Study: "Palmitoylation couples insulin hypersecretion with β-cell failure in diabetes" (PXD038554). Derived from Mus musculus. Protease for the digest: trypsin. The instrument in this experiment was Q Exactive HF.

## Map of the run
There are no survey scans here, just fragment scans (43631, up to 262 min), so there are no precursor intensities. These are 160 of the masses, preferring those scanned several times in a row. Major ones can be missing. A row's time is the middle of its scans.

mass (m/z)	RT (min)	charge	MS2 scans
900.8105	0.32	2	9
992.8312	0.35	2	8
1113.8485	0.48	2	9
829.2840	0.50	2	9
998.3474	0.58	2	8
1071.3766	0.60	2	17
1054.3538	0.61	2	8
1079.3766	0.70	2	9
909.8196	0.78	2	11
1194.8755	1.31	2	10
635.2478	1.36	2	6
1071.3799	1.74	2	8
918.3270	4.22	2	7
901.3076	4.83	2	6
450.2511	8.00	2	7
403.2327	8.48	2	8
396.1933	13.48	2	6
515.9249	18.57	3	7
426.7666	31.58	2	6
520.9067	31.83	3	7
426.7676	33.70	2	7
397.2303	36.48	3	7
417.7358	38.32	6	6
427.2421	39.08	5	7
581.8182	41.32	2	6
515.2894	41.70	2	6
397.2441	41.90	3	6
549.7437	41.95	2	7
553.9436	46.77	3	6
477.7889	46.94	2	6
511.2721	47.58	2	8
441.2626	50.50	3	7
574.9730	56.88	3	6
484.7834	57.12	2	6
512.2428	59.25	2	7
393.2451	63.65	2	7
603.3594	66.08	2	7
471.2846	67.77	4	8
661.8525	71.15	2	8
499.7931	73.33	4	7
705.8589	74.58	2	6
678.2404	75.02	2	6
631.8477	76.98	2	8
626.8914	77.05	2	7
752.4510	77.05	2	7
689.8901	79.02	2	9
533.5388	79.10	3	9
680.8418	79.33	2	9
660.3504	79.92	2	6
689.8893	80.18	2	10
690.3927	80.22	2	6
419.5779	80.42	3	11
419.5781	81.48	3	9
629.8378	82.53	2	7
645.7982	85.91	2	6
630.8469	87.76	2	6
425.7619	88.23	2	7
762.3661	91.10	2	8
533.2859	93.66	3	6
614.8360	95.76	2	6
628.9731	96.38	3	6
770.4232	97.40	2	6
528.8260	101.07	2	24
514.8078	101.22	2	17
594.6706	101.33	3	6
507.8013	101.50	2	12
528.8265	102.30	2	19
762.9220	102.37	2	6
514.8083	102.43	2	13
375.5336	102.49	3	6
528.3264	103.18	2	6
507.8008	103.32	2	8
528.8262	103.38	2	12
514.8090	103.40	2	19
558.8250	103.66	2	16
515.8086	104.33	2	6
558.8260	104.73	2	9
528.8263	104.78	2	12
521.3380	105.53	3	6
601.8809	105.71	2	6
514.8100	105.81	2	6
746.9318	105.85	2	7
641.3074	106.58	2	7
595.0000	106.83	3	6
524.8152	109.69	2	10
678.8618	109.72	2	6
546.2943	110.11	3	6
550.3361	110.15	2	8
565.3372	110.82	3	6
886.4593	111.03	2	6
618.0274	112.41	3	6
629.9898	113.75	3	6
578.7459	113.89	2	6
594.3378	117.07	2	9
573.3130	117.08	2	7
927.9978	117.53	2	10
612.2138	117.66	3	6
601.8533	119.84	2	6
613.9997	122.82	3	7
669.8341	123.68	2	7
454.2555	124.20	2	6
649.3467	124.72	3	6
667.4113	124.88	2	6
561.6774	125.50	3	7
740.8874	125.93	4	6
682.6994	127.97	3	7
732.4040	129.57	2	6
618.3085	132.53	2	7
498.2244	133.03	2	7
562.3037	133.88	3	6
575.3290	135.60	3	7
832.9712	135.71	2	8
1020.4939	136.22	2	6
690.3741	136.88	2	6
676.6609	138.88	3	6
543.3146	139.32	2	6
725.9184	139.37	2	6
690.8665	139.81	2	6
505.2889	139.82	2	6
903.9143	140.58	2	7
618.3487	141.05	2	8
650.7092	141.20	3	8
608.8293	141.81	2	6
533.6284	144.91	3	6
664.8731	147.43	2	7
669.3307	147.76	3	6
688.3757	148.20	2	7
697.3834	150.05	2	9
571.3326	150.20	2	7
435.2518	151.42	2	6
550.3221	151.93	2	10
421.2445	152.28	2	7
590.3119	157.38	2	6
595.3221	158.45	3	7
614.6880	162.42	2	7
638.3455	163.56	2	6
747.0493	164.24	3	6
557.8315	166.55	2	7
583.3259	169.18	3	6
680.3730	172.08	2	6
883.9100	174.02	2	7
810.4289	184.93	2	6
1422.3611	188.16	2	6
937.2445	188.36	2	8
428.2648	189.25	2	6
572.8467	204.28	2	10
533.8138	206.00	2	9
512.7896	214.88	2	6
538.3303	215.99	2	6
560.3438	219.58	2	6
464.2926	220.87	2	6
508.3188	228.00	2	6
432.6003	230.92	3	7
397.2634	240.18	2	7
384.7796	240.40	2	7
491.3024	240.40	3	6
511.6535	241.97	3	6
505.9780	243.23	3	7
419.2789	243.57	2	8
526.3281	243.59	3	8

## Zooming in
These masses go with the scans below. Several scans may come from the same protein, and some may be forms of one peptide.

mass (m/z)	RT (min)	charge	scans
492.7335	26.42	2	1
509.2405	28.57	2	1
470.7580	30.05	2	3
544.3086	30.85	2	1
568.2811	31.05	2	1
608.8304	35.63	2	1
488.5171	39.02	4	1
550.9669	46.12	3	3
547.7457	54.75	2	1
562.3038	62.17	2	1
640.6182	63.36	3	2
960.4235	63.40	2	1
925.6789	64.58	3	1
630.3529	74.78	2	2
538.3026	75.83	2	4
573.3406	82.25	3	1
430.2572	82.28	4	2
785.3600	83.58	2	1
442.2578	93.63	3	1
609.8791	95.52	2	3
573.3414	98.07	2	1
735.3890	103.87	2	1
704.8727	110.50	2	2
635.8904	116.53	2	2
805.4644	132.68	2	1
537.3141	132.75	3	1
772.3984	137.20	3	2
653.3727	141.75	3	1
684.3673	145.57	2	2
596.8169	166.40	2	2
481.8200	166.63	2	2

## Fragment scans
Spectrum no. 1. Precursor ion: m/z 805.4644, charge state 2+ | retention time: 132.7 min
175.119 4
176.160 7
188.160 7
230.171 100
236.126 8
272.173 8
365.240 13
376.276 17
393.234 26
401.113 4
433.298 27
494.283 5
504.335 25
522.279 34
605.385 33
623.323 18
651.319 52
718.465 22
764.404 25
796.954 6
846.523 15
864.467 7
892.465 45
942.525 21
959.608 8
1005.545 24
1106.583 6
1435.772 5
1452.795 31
Annotated peaks:
y1 +K[TMT6plex] 376.276
y2 +G 433.298
y3 +A 504.335
y4 +T 605.385
y5 +I 718.465
y6 +Q 846.523
y7 +L 959.608
b1 +[TMT6plex]-Y 393.234
b2 +E 522.279
b3 +E 651.319
b4 +L 764.404
b5 +Q 892.465
b6 +I 1005.545
b7 +T 1106.583
a1 365.240
a2 494.283
a3 623.323
a5 864.467
precursor-17^2 796.954
intact tag 230.171
Call: [TMT6plex]-YEELQITAGK[TMT6plex] - 0.99
From: Keratin, type II cytoskeletal 1 (Krt1, P04104) (or a close relative), a common contaminant

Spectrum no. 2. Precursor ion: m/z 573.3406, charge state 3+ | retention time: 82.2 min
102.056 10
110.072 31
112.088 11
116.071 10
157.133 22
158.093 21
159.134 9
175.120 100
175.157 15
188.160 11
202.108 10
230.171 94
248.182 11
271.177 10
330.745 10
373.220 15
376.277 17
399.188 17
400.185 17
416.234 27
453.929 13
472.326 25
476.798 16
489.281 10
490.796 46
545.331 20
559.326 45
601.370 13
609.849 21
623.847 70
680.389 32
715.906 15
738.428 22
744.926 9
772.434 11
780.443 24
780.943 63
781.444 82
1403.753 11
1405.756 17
Annotated peaks:
y1 +R 175.120
y4 +LAL 472.326
y5 +E 601.370
y6 +H 738.428
b4^2 490.796
b5^2 +H 559.326
b6^2 +E 623.847
b7^2 +L 680.389
b8^2 +A 715.906
y1-17 158.093
y2-17 271.177
immonium E 102.056
immonium H 110.072
immonium R-17 112.088
intact tag 230.171
Call: [TMT6plex]-TK[TMT6plex]YEHELALR - 0.99

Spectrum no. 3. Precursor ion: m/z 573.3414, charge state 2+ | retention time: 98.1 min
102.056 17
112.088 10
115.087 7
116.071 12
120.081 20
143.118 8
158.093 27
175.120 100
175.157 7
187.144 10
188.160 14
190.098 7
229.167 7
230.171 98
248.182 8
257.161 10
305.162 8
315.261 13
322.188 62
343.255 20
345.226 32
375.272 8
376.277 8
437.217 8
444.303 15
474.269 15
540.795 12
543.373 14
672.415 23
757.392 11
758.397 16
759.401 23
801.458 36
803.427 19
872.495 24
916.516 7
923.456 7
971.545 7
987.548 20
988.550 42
Annotated peaks:
y1 +R 175.120
y3 +AV 345.226
y4 +E 474.269
y7 +TVE 803.427
b1 +[TMT6plex]-L 343.255
b2 +T 444.303
b3 +V 543.373
b4 +E 672.415
b5 +E 801.458
b6 +A 872.495
y1-17 158.093
y2-17 257.161
a1 315.261
immonium E 102.056
immonium R-17 112.088
intact tag 230.171
Call: [TMT6plex]-LTVEEAVR - 0.99
From: Plectin (Plec, Q9QXS1) (or a close relative)

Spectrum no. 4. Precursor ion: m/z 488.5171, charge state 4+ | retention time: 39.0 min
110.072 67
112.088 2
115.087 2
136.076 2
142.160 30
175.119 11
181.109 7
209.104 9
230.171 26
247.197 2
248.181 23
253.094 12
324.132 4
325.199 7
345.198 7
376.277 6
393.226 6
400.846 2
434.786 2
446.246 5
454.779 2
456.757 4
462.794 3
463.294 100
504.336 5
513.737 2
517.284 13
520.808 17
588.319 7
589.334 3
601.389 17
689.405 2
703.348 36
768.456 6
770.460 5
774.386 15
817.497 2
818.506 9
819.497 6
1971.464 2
Annotated peaks:
y1 +K[TMT6plex] 376.277
y3 +GA 504.336
y4 +P 601.389
y7^2 +PAR 463.294
y8^2 +D 520.808
y9^2 +H 589.334
y9^3 393.226
b1 +[TMT6plex]-D 345.198
b2 +T 446.246
b3 +A 517.284
b4 +A 588.319
b5 +D 703.348
b6 +A 774.386
b8^2 +HD 513.737
y7-17^2 454.779
int. AH-28 181.109
int. AH 209.104
int. HD 253.094
int. DAH 324.132
int. PAR 325.199
immonium H 110.072
immonium R-17 112.088
intact tag 230.171
Call: [TMT6plex]-DTAADAHDPARPGAK[TMT6plex] - 0.99
From: Alpha-2-macroglobulin (A2M, Q7SIH1, Bos taurus), a common contaminant

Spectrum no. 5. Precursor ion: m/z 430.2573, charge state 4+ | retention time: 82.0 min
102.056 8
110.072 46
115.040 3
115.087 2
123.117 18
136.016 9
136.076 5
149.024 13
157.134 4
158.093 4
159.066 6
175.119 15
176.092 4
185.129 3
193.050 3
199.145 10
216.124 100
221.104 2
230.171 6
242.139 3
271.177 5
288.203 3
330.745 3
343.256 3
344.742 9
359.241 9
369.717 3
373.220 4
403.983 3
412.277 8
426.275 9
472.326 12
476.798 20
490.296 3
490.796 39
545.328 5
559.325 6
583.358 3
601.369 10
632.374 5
Same neutral mass as scan 2, in a different charge state and at about the same time. The peaks in common include scan 2's b4^2, b5^2, y1, y4 and y5.
Annotated peaks:
y1 +R 175.119
y2 +L 288.203
y3 +A 359.241
y4 +L 472.326
y5 +E 601.369
y6^2 +H 369.717
b2^2 +[TMT6plex]-TK[TMT6plex] 344.742
b3^2 +Y 426.275
b4^2 +E 490.796
b5^2 +H 559.325
b5^3 373.220
y1-17 158.093
y2-17 271.177
y5-18 583.358
int. LA-28 157.134
int. LA 185.129
immonium E 102.056
immonium H 110.072
immonium Y 136.076
intact tag 230.171
Call: [TMT6plex]-TK[TMT6plex]YEHELALR - 0.99

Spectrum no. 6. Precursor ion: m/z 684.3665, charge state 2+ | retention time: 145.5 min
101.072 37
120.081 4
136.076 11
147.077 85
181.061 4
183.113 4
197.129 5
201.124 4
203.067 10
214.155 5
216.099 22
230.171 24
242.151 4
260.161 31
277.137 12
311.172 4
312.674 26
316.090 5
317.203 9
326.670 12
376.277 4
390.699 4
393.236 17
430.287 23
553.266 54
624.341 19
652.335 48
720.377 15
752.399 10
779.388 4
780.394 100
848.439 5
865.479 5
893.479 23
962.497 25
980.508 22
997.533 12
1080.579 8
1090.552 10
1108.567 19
Annotated peaks:
y1 +Q 147.077
y2 +I 260.161
b1 +[TMT6plex]-Y 393.236
b2 +C[Carbamidomethyl] 553.266
b3 +V 652.335
b4 +Q 780.394
b5 +L 893.479
b6 +S 980.508
b7 +Q 1108.567
y2-18 242.151
b6-18 962.497
b7-18 1090.552
a3 624.341
a4 752.399
a5 865.479
a7 1080.579
int. LS-18 183.113
int. LS 201.124
int. SQ 216.099
immonium Q 101.072
immonium Y 136.076
intact tag 230.171
Call: [TMT6plex]-YC[Carbamidomethyl]VQLSQIQ - 0.99

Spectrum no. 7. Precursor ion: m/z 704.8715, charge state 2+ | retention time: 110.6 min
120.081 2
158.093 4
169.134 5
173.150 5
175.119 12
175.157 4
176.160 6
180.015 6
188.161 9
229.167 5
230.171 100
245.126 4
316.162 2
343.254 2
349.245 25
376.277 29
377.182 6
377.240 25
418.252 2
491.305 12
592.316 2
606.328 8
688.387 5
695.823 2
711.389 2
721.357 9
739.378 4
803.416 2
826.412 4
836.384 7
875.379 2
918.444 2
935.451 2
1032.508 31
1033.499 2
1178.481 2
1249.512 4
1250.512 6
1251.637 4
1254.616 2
Annotated peaks:
y1 +K[TMT6plex] 376.277
y2 +D 491.305
y3 +D 606.328
y4 +D 721.357
y5 +D 836.384
y6 +V 935.451
y7 +P 1032.508
b1 +[TMT6plex]-F 377.240
b4 +PVD 688.387
b5 +D 803.416
b6 +D 918.444
a1 349.245
immonium F 120.081
intact tag 230.171
Call: [TMT6plex]-FPVDDDDK[TMT6plex] - 0.99
From: Anionic trypsin-2 (Prss2, P07146) (or a close relative)

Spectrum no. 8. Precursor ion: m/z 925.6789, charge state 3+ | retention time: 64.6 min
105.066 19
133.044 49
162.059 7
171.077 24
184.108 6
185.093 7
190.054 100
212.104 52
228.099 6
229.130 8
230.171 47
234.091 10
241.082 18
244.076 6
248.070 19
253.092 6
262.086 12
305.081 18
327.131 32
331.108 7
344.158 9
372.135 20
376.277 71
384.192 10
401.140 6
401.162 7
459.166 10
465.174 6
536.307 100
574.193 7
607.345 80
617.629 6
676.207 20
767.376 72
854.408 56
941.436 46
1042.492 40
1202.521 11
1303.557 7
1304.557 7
Annotated peaks:
y1 +K[TMT6plex] 376.277
y2 +C[Carbamidomethyl] 536.307
y3 +A 607.345
y4 +C[Carbamidomethyl] 767.376
y4^2 384.192
y5 +S 854.408
y6 +S 941.436
y7 +T 1042.492
y8 +C[Carbamidomethyl] 1202.521
y9 +T 1303.557
b1 +[Acetyl]-M[Oxidation] 190.054
b2 +D 305.081
b5 +PNC[Carbamidomethyl] 676.207
b2-64 241.082
a1 162.059
int. PN-28 184.108
int. PN 212.104
int. C[Carbamidomethyl]T-28 234.091
int. C[Carbamidomethyl]T-18 244.076
int. C[Carbamidomethyl]S 248.070
int. C[Carbamidomethyl]T 262.086
int. DPN 327.131
int. PNC[Carbamidomethyl] 372.135
int. PNC[Carbamidomethyl]S 459.166
immonium C(cam) 133.044
intact tag 230.171
y9 iso1 1304.557
Call: [Acetyl]-M[Oxidation]DPNC[Carbamidomethyl]SC[Carbamidomethyl]STGGSC[Carbamidomethyl]TC[Carbamidomethyl]TSSC[Carbamidomethyl]AC[Carbamidomethyl]K[TMT6plex] - 0.99
From: Metallothionein-1 (Mt1, P02802)

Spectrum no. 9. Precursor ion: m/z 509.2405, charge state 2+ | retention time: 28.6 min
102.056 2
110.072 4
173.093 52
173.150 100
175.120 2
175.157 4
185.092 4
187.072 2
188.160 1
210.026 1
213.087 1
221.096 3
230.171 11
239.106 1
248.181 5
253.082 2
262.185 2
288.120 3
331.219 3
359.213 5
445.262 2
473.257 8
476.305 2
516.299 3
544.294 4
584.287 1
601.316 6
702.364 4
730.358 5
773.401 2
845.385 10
Annotated peaks:
y2 +PG 173.093
y3 +D 288.120
b1 +[TMT6plex]-E 359.213
b2 +N 473.257
b3 +A 544.294
b4 +G 601.316
b5 +E 730.358
b6 +D 845.385
b4-17 584.287
a1 331.219
a2 445.262
a3 516.299
a5 702.364
immonium E 102.056
intact tag 230.171
Call: [TMT6plex]-ENAGEDPG - 0.99

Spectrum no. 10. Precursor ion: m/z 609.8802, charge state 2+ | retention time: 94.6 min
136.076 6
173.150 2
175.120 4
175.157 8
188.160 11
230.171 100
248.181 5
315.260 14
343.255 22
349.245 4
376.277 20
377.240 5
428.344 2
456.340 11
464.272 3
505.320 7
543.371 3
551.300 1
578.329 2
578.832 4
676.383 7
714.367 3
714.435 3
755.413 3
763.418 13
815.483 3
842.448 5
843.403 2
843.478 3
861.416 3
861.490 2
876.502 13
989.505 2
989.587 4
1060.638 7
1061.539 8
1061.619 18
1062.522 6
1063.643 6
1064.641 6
Annotated peaks:
y1 +K[TMT6plex] 376.277
y2 +E 505.320
y4 +GN 676.383
y5 +S 763.418
y6 +L 876.502
b1 +[TMT6plex]-L 343.255
b2 +L 456.340
b3 +S 543.371
b5 +GN 714.435
b6 +E 843.478
a1 315.260
a2 428.344
a6 815.483
intact tag 230.171
Call: [TMT6plex]-LLSGNEK[TMT6plex] - 0.98

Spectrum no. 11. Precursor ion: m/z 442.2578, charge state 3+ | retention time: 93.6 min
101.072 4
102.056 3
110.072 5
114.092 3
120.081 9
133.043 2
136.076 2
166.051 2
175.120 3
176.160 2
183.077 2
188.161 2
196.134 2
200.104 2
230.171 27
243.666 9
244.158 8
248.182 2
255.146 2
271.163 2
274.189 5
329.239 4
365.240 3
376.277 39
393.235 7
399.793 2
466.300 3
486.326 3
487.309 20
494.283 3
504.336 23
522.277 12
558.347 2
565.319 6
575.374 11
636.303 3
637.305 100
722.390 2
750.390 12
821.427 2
Annotated peaks:
y1 +K[TMT6plex] 376.277
y2 +Q 504.336
y3 +A 575.374
b1 +[TMT6plex]-Y 393.235
b2 +E 522.277
b3 +D 637.305
b4 +I 750.390
b5 +A 821.427
y2-18 486.326
y2-17 487.309
y2-17^2 244.158
y3-17 558.347
a1 365.240
a2 494.283
a4 722.390
int. AQ 200.104
immonium Q 101.072
immonium E 102.056
immonium Y 136.076
intact tag 230.171
Call: [TMT6plex]-YEDIAQK[TMT6plex] - 0.99

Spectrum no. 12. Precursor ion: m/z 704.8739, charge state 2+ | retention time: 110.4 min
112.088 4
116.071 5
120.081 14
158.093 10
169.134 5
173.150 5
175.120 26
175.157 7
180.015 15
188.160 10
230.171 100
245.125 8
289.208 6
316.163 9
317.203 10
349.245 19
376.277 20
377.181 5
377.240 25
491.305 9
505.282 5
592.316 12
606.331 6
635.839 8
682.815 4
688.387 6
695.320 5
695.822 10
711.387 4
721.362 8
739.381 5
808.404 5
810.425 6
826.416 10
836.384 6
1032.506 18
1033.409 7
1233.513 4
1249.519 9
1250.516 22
The same precursor as scan 7 and at about the same time. The peaks in common include scan 7's b1, b4, y1, y2, y3, y4, y5 and y7.
Annotated peaks:
y1 +K[TMT6plex] 376.277
y2 +D 491.305
y3 +D 606.331
y4 +D 721.362
y5 +D 836.384
y7 +PV 1032.506
b1 +[TMT6plex]-F 377.240
b4 +PVD 688.387
a1 349.245
immonium F 120.081
intact tag 230.171
Call: [TMT6plex]-FPVDDDDK[TMT6plex] - 0.99
From: Anionic trypsin-2 (Prss2, P07146) (or a close relative)

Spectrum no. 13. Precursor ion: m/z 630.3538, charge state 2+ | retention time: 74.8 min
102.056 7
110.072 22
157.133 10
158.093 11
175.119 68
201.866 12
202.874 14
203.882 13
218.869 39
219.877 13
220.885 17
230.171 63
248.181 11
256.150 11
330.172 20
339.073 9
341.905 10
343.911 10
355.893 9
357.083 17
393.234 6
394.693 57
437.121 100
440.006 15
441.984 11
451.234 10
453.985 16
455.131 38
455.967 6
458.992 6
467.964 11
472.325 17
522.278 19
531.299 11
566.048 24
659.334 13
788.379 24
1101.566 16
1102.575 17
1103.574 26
Relative to scan 2, the neutral mass is about 458.31 Da lighter. Shared peaks include that scan's y1 and y4. Shifted by that mass, divided by the ion's charge: that scan's b6^2 to 394.693 (b4^2 here), b7^2 to 451.234 (b5^2 here).
Annotated peaks:
y1 +R 175.119
y4 +LAL 472.325
b1 +[TMT6plex]-Y 393.234
b2 +E 522.278
b3 +H 659.334
b4 +E 788.379
b4^2 394.693
b5^2 +L 451.234
y1-17 158.093
immonium E 102.056
immonium H 110.072
intact tag 230.171
Call: [TMT6plex]-YEHELALR - 0.99

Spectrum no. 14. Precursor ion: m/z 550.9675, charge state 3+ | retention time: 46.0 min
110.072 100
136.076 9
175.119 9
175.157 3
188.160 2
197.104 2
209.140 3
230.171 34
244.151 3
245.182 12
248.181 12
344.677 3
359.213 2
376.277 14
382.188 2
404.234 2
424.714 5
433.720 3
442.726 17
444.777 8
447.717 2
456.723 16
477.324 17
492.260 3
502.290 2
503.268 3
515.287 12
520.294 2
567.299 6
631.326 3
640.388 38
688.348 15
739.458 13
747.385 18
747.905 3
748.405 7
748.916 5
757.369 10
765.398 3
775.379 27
Annotated peaks:
y1 +K[TMT6plex] 376.277
y2 +T 477.324
y3 +Y 640.388
y4 +V 739.458
b1 +[TMT6plex]-E 359.213
b3 +GS 503.268
b4 +Q 631.326
b5 +G 688.348
b6 +S 775.379
b7^2 +H 456.723
b6-18 757.369
b7-18^2 447.717
a6 747.385
immonium H 110.072
immonium Y 136.076
intact tag 230.171
Call: [TMT6plex]-EGSQGSHVYTK[TMT6plex] - 0.99
From: Alpha-2-macroglobulin (A2M, Q7SIH1, Bos taurus), a common contaminant

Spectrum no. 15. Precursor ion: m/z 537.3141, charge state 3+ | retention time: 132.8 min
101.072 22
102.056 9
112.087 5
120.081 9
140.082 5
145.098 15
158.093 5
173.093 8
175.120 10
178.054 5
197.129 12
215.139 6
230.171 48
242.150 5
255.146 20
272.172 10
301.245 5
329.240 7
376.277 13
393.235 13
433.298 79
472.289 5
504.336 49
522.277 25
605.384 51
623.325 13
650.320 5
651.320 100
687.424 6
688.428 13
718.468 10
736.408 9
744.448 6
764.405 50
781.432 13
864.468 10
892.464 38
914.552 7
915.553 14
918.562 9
Same neutral mass as scan 1, at another charge and at about the same time. The peaks in common include that scan's b3, b4, b5, y1, y2, y3, y4 and y5.
Annotated peaks:
y1 +K[TMT6plex] 376.277
y2 +G 433.298
y3 +A 504.336
y4 +T 605.384
y5 +I 718.468
b1 +[TMT6plex]-Y 393.235
b2 +E 522.277
b3 +E 651.320
b4 +L 764.405
b5 +Q 892.464
a3 623.325
a4 736.408
a5 864.468
int. TA-28 145.098
int. TA 173.093
int. IT-18 197.129
int. IT 215.139
int. LQ 242.150
immonium Q 101.072
immonium E 102.056
intact tag 230.171
Call: [TMT6plex]-YEELQITAGK[TMT6plex] - 0.98
From: Keratin, type II cytoskeletal 1 (Krt1, P04104) (or a close relative), a common contaminant

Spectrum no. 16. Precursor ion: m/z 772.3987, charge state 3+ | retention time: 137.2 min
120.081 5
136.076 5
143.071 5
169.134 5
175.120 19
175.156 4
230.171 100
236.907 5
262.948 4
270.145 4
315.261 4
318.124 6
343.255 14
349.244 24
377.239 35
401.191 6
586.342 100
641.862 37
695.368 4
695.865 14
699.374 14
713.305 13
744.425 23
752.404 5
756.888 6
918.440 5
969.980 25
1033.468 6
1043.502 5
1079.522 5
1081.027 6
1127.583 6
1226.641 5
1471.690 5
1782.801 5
Annotated peaks:
y1 +R 175.120
y6 713.305
y9^2 +K[TMT6plex]IV 641.862
y10^2 +D 699.374
y11^2 +D 756.888
y15^2 969.980
b1 +[TMT6plex]-F 377.239
b6 918.440
b7 +D 1033.468
b8^2 +K[TMT6plex] 695.865
b9^2 +I 752.404
y2-17 318.124
a1 349.244
immonium F 120.081
immonium Y 136.076
intact tag 230.171
Call: [TMT6plex]-FPVDDDDK[TMT6plex]IVGGYTC[Carbamidomethyl]R - 0.99
From: Anionic trypsin-2 (Prss2, P07146) (or a close relative)

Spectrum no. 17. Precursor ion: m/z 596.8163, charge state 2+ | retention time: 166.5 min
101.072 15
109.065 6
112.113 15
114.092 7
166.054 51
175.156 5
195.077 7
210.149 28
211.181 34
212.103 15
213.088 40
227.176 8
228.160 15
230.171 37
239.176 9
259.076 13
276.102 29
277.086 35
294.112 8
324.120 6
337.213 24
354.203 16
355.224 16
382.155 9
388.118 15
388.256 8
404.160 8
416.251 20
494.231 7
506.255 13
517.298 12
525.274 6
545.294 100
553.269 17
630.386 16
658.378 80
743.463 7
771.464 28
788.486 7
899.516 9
Annotated peaks:
y1 +M[Oxidation] 166.054
y2 +Q 294.112
b1 +[TMT6plex]-W 416.251
b2 +E 545.294
b3 +L 658.378
b4 +L 771.464
b5 +Q 899.516
y2-18 276.102
y2-17 277.086
y3-18 404.160
a1 388.256
a2 517.298
a3 630.386
a4 743.463
int. LL 227.176
immonium Q 101.072
intact tag 230.171
Call: [TMT6plex]-WELLQQM[Oxidation] - 0.99

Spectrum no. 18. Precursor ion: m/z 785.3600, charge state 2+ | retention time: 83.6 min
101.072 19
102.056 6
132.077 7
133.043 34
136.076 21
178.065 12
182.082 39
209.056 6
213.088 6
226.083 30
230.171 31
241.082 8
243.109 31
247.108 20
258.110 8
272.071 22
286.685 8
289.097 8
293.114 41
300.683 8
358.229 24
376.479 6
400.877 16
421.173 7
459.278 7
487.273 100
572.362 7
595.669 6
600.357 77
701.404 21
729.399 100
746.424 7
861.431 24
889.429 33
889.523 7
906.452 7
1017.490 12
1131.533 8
Annotated peaks:
y1 +Y 182.082
b1 +[TMT6plex]-Q 358.229
b2 +E 487.273
b3 +I 600.357
b4 +E 729.399
b5 +C[Carbamidomethyl] 889.429
b6 +Q 1017.490
b7 +N 1131.533
y2-18 293.114
y3-18 421.173
a2 459.278
a3 572.362
a4 701.404
a5 861.431
int. QN 243.109
int. QE 258.110
int. C[Carbamidomethyl]Q 289.097
immonium Q 101.072
immonium E 102.056
immonium C(cam) 133.043
immonium Y 136.076
intact tag 230.171
Call: [TMT6plex]-QEIEC[Carbamidomethyl]QNQEY - 0.99

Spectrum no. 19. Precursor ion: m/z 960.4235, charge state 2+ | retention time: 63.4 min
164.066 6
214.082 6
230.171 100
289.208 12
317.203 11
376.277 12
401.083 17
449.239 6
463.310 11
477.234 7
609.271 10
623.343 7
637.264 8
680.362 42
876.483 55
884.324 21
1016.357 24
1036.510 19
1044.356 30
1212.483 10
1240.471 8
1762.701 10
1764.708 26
Annotated peaks:
y1 +K[TMT6plex] 376.277
y2 +S 463.310
y3 +C[Carbamidomethyl] 623.343
y4 +G 680.362
y6 +PV 876.483
y7 +C[Carbamidomethyl] 1036.510
b1 +[TMT6plex]-S 317.203
b2 +C[Carbamidomethyl] 477.234
b3 +C[Carbamidomethyl] 637.264
b5 +SC[Carbamidomethyl] 884.324
b6 +C[Carbamidomethyl] 1044.356
b8 +PV 1240.471
a1 289.208
a2 449.239
a3 609.271
a8 1212.483
intact tag 230.171
Call: [TMT6plex]-SC[Carbamidomethyl]C[Carbamidomethyl]SC[Carbamidomethyl]C[Carbamidomethyl]PVGC[Carbamidomethyl]SK[TMT6plex] - 0.99
From: Metallothionein-1 (Mt1, P02802)

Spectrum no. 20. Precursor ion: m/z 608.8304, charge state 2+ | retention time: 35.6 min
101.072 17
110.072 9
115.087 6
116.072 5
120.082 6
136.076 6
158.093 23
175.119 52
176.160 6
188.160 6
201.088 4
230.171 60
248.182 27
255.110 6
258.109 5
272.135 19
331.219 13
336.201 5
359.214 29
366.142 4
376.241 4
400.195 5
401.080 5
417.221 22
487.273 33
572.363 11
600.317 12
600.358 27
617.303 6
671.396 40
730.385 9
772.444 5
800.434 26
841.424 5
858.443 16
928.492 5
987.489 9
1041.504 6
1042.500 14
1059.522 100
Annotated peaks:
y1 +R 175.119
y3 +QN 417.221
y5 +AE 617.303
y6 +L 730.385
y7 +Q 858.443
b1 +[TMT6plex]-E 359.214
b2 +Q 487.273
b3 +L 600.358
b4 +A 671.396
b5 +E 800.434
b6 +Q 928.492
y1-17 158.093
y2-17 272.135
y3-17 400.195
y7-17 841.424
a1 331.219
a3 572.363
a5 772.444
precursor-17^2 600.317
int. AE 201.088
int. EQ 258.109
immonium Q 101.072
intact tag 230.171
Call: [TMT6plex]-EQLAEQNR - 0.99

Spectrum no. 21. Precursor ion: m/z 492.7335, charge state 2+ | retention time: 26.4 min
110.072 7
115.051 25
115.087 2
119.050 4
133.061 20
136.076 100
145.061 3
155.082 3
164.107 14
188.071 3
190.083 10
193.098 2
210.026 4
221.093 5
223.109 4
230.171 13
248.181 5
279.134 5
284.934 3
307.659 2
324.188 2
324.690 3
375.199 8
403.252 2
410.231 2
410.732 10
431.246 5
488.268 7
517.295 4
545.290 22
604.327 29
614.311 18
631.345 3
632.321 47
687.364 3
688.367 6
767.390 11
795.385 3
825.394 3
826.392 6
Annotated peaks:
y2 +GG 133.061
y3 +G 190.083
b3 +[TMT6plex]-GGS 431.246
b4 +G 488.268
b5 +G 545.290
b6 +S 632.321
b7 +Y 795.385
y2-18 115.051
b6-18 614.311
a3 403.252
a5 517.295
a6 604.327
a7 767.390
int. GS 145.061
int. YG-28 193.098
int. YG 221.093
immonium Y 136.076
intact tag 230.171
Call: [TMT6plex]-GGSGGSYGGG - 0.99

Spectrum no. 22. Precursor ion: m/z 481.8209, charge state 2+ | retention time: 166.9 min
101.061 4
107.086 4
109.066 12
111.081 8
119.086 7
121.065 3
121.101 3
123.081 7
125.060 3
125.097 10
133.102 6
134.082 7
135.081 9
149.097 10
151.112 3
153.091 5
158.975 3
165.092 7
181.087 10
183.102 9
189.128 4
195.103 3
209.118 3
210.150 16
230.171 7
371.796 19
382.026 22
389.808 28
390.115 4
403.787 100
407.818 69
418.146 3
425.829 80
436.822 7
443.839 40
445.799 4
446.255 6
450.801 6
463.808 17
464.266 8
Annotated peaks: no ion series assigned
Call: not identified

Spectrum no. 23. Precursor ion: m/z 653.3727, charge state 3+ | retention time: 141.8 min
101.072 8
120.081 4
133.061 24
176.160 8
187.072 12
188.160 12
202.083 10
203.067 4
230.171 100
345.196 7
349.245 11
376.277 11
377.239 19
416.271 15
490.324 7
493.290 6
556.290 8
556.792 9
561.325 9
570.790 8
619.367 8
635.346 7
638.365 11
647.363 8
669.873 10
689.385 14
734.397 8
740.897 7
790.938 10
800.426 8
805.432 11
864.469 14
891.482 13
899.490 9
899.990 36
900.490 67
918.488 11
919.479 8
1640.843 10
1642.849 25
Annotated peaks:
y1 +K[TMT6plex] 376.277
y7^2 669.873
y8^2 +E 734.397
y9^2 +L 790.938
b1 +[TMT6plex]-F 377.239
b2 +L 490.324
b3 +E 619.367
a1 349.245
precursor-17^3 647.363
immonium F 120.081
intact tag 230.171
Call: [TMT6plex]-FLEEEAEK[TMT6plex]M[Oxidation]K[TMT6plex] isolated at M+1 - 0.60; alternatively none of these - 0.40
From: Plectin (Plec, Q9QXS1), if the peptide is right

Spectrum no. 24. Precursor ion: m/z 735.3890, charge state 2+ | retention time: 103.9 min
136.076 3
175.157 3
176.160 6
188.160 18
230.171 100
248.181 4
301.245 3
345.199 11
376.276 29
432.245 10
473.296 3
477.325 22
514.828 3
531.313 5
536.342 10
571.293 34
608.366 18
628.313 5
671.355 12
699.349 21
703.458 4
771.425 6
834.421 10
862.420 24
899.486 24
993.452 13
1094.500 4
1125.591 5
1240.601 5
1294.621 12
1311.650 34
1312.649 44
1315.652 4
Annotated peaks:
y1 +K[TMT6plex] 376.276
y2 +T 477.325
y3 +M 608.366
y4 +Y 771.425
y8 1125.591
b1 +[TMT6plex]-D 345.199
b4 +VD[Dehydrated]S 628.313
b5 +A 699.349
b6 +Y 862.420
b7 +M 993.452
b8 +T 1094.500
a5 671.355
a6 834.421
immonium Y 136.076
intact tag 230.171
Call: [TMT6plex]-DVD[Dehydrated]SAYMTK[TMT6plex] - 0.60; alternatively [TMT6plex]-DVDS[Dehydrated]AYMTK[TMT6plex] - 0.25; alternatively none of these - 0.15
The site of the modification is ambiguous.
From: Keratin, type II cytoskeletal 1 (Krt1, P04104) (or a close relative), a common contaminant

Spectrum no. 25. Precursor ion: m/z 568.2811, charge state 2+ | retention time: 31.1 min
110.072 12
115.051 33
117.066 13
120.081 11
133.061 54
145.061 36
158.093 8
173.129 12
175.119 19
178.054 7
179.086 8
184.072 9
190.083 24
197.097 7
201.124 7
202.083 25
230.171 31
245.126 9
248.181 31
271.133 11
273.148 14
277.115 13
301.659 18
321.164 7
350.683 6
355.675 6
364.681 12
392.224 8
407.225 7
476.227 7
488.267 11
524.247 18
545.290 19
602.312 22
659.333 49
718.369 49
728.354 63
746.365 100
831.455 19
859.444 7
Annotated peaks:
y2 +GG 133.061
y3 +G 190.083
y4 +S 277.115
b4 488.267
b5 +G 545.290
b6 +G 602.312
b7 +G 659.333
b8 +S 746.365
b9 +I 859.444
y2-18 115.051
b8-18 728.354
a8 718.369
a9 831.455
int. GS-28 117.066
int. GS 145.061
int. SI-28 173.129
int. GSG-18 184.072
int. SI 201.124
int. GSG 202.083
intact tag 230.171
Call: [TMT6plex]-GGSGGGGSISGGG - 0.99

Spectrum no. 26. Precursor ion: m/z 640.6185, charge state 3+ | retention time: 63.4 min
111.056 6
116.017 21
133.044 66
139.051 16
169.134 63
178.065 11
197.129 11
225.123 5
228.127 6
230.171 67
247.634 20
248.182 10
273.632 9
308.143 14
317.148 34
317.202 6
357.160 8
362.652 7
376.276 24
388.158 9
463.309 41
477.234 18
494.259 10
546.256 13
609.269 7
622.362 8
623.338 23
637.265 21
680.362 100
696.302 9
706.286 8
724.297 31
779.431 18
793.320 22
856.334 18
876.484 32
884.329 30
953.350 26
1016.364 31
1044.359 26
The same neutral mass as scan 19, in a different charge state and at about the same time. Recurring here: that scan's b3, b5, b6, y1, y2, y3, y4 and y6.
Annotated peaks:
y1 +K[TMT6plex] 376.276
y2 +S 463.309
y3 +C[Carbamidomethyl] 623.338
y4 +G 680.362
y5 +V 779.431
y6 +P 876.484
b1 +[TMT6plex]-S 317.202
b2 +C[Carbamidomethyl] 477.234
b3 +C[Carbamidomethyl] 637.265
b4 +S 724.297
b5 +C[Carbamidomethyl] 884.329
b6 +C[Carbamidomethyl] 1044.359
y11-18^2 793.320
b4-18 706.286
a3 609.269
a4 696.302
a5 856.334
a6 1016.364
int. PV-28 169.134
int. PV 197.129
int. C[Carbamidomethyl]PV 357.160
immonium C(cam) 133.044
intact tag 230.171
Call: [TMT6plex]-SC[Carbamidomethyl]C[Carbamidomethyl]SC[Carbamidomethyl]C[Carbamidomethyl]PVGC[Carbamidomethyl]SK[TMT6plex] - 0.99
From: Metallothionein-1 (Mt1, P02802)

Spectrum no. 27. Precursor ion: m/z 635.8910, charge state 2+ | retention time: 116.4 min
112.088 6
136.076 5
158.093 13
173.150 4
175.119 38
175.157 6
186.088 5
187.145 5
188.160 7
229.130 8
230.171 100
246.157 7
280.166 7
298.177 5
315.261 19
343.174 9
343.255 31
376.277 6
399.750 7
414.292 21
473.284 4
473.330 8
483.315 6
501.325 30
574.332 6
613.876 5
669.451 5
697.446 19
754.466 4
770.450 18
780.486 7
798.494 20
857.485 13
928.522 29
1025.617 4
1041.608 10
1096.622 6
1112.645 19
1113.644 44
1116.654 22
Annotated peaks:
y1 +R 175.119
y2 +A 246.157
y4 +LN 473.284
y5 +T 574.332
y7 +PV 770.450
y8 +S 857.485
y9 +A 928.522
b1 +[TMT6plex]-L 343.255
b2 +A 414.292
b3 +S 501.325
b5 +PV 697.446
b6 +T 798.494
b8 +LN 1025.617
y1-17 158.093
y2-17 229.130
y3-17 343.174
b3-18 483.315
b6-18 780.486
a1 315.261
a3 473.330
a5 669.451
int. NA 186.088
int. PVT-18 280.166
int. PVT 298.177
immonium R-17 112.088
intact tag 230.171
Call: [TMT6plex]-LASPVTLNAR - 0.99
From: Anionic trypsin-2 (Prss2, P07146) (or a close relative)

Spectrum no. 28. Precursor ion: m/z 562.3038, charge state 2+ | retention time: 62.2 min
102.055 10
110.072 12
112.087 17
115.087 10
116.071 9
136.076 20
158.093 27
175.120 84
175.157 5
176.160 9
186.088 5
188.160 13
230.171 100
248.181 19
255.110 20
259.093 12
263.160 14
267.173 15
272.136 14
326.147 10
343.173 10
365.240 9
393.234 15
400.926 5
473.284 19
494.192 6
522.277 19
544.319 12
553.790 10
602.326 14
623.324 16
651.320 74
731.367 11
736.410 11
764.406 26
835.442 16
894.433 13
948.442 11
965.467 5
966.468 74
Annotated peaks:
y1 +R 175.120
y4 +IAN 473.284
y5 +E 602.326
y6 +E 731.367
b1 +[TMT6plex]-Y 393.234
b2 +E 522.277
b3 +E 651.320
b4 +I 764.406
b5 +A 835.442
y1-17 158.093
y2-17 272.136
y3-17 343.173
a1 365.240
a3 623.324
a4 736.410
precursor-17^2 553.790
int. AN 186.088
int. EE 259.093
immonium E 102.055
immonium R-17 112.087
immonium Y 136.076
intact tag 230.171
Call: [TMT6plex]-YEEIANR - 0.99

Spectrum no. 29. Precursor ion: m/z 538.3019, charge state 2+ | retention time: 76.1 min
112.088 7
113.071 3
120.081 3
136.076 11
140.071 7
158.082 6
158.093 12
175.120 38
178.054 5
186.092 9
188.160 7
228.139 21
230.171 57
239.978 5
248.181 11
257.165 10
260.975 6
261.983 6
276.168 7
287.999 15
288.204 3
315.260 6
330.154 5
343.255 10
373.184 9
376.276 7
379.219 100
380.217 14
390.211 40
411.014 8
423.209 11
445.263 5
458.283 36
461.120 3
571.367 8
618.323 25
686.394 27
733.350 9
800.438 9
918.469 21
Annotated peaks:
y1 +R 175.120
y2 +T 276.168
y3 +N 390.211
y5 +ID 618.323
y6 +D 733.350
b1 +[TMT6plex]-L 343.255
b2 +D 458.283
b3 +I 571.367
b4 +D 686.394
b5 +N 800.438
y1-17 158.093
y3-17 373.184
a1 315.260
immonium R-17 112.088
intact tag 230.171
Call: [TMT6plex]-LDIDNTR - 0.99

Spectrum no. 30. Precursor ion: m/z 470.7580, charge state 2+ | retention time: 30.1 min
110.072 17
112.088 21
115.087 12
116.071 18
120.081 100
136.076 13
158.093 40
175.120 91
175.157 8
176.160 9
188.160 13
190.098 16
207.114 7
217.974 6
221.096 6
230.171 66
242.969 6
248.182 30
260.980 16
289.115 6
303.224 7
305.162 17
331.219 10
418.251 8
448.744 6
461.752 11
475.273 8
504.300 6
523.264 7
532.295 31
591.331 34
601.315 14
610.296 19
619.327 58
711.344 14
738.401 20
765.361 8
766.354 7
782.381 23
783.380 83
Annotated peaks:
y1 +R 175.120
y5 523.264
y6 +S 610.296
b1 +[TMT6plex]-T 331.219
b2 +S 418.251
b3 +G 475.273
b4 +G 532.295
b5 +S 619.327
y1-17 158.093
y2-17 305.162
b5-18 601.315
a1 303.224
a4 504.300
a5 591.331
precursor-18^2 461.752
int. SGGS 289.115
immonium R-17 112.088
immonium F 120.081
intact tag 230.171
Call: [TMT6plex]-TSGGSFR - 0.99

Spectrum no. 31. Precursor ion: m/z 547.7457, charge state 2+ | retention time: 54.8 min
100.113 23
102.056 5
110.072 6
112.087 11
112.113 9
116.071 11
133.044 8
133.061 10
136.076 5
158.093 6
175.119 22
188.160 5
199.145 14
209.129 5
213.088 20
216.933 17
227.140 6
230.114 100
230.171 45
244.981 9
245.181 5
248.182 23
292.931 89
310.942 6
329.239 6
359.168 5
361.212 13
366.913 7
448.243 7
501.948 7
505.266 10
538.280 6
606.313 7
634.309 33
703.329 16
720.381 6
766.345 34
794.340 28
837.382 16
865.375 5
Annotated peaks:
y1 +N 133.061
y2 +P 230.114
b1 +[TMT6plex]-M 361.212
b2 +S 448.243
b3 +G 505.266
b4 +E 634.309
b5 +C[Carbamidomethyl] 794.340
b6 +A 865.375
y2-17 213.088
a4 606.313
a5 766.345
a6 837.382
immonium E 102.056
immonium C(cam) 133.044
intact tag 230.171
Call: [TMT6plex]-MSGEC[Carbamidomethyl]APN - 0.99

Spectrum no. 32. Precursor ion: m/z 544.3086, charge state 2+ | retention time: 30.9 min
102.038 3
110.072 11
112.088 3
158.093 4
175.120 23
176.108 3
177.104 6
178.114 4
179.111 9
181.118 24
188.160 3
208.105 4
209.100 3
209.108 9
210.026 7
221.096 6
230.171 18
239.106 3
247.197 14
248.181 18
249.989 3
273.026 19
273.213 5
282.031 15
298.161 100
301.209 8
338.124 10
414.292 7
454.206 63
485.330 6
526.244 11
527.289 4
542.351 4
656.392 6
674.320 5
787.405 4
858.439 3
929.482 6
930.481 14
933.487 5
Annotated peaks:
y1 +R 175.120
y6 674.320
y7 +L 787.405
b1 +[TMT6plex]-A 301.209
b2 +L 414.292
b3 +A 485.330
b4 +G 542.351
b5 +N 656.392
y1-17 158.093
a1 273.213
immonium R-17 112.088
intact tag 230.171
Call: [TMT6plex]-ALAGNQER - 0.85; alternatively none of these - 0.15
From: Alpha-2-macroglobulin (A2M, Q7SIH1, Bos taurus), a common contaminant

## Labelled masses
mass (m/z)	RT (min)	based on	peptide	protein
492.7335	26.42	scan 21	[TMT6plex]-GGSGGSYGGG	-
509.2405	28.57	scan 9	[TMT6plex]-ENAGEDPG	-
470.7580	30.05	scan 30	[TMT6plex]-TSGGSFR	-
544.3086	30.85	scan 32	[TMT6plex]-ALAGNQER	A2M of Bos taurus, a contaminant
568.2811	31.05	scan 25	[TMT6plex]-GGSGGGGSISGGG	-
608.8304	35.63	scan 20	[TMT6plex]-EQLAEQNR	-
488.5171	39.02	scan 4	[TMT6plex]-DTAADAHDPARPGAK[TMT6plex]	A2M of Bos taurus, a contaminant
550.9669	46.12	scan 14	[TMT6plex]-EGSQGSHVYTK[TMT6plex]	A2M of Bos taurus, a contaminant
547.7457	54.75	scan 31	[TMT6plex]-MSGEC[Carbamidomethyl]APN	-
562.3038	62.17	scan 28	[TMT6plex]-YEEIANR	-
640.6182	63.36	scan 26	[TMT6plex]-SC[Carbamidomethyl]C[Carbamidomethyl]SC[Carbamidomethyl]C[Carbamidomethyl]PVGC[Carbamidomethyl]SK[TMT6plex]	Mt1
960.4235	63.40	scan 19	[TMT6plex]-SC[Carbamidomethyl]C[Carbamidomethyl]SC[Carbamidomethyl]C[Carbamidomethyl]PVGC[Carbamidomethyl]SK[TMT6plex]	Mt1
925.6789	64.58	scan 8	[Acetyl]-M[Oxidation]DPNC[Carbamidomethyl]SC[Carbamidomethyl]STGGSC[Carbamidomethyl]TC[Carbamidomethyl]TSSC[Carbamidomethyl]AC[Carbamidomethyl]K[TMT6plex]	Mt1
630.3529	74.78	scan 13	[TMT6plex]-YEHELALR	-
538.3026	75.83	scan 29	[TMT6plex]-LDIDNTR	-
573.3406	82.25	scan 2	[TMT6plex]-TK[TMT6plex]YEHELALR	-
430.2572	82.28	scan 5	[TMT6plex]-TK[TMT6plex]YEHELALR	-
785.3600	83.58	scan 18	[TMT6plex]-QEIEC[Carbamidomethyl]QNQEY	-
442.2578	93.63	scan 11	[TMT6plex]-YEDIAQK[TMT6plex]	-
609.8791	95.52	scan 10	[TMT6plex]-LLSGNEK[TMT6plex]	-
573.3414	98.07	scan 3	[TMT6plex]-LTVEEAVR	Plec (or a close relative)
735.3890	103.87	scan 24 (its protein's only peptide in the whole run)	[TMT6plex]-DVD[Dehydrated]SAYMTK[TMT6plex] (site uncertain)	Krt1 (or a close relative), a contaminant (rests on one peptide)
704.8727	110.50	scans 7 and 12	[TMT6plex]-FPVDDDDK[TMT6plex]	Prss2 (or a close relative)
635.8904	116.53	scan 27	[TMT6plex]-LASPVTLNAR	Prss2 (or a close relative)
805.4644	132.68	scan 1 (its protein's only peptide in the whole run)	[TMT6plex]-YEELQITAGK[TMT6plex]	Krt1 (or a close relative), a contaminant (rests on one peptide)
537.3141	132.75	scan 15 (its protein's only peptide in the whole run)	[TMT6plex]-YEELQITAGK[TMT6plex]	Krt1 (or a close relative), a contaminant (rests on one peptide)
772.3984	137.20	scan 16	[TMT6plex]-FPVDDDDK[TMT6plex]IVGGYTC[Carbamidomethyl]R	Prss2 (or a close relative)
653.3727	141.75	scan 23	[TMT6plex]-FLEEEAEK[TMT6plex]M[Oxidation]K[TMT6plex] isolated at M+1 (uncertain)	Plec, if the peptide is right
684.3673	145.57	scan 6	[TMT6plex]-YC[Carbamidomethyl]VQLSQIQ	-
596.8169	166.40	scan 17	[TMT6plex]-WELLQQM[Oxidation]	-
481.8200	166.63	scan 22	unknown	-

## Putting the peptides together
- Scans 1, 15 and 24: 2 peptides of Keratin, type II cytoskeletal 1 (Krt1, P04104), a common contaminant. These scans cover residues 298-306 and 385-394 of its 637 residues.
- Scans 4, 14 and 32: 3 peptides of Alpha-2-macroglobulin (A2M, Q7SIH1, Bos taurus), a common contaminant. These scans cover residues 949-963, 1174-1184 and 1192-1199 of its 1510 residues.
- Scans 7, 12, 16 and 27: 3 peptides of Anionic trypsin-2 (Prss2, P07146). These scans cover residues 16-31 and 113-122 of its 246 residues. Each could also come from a close relative.
- Scans 8, 19 and 26: 2 peptides of Metallothionein-1 (Mt1, P02802). These scans cover residues 1-22 and 32-43 of its 61 residues.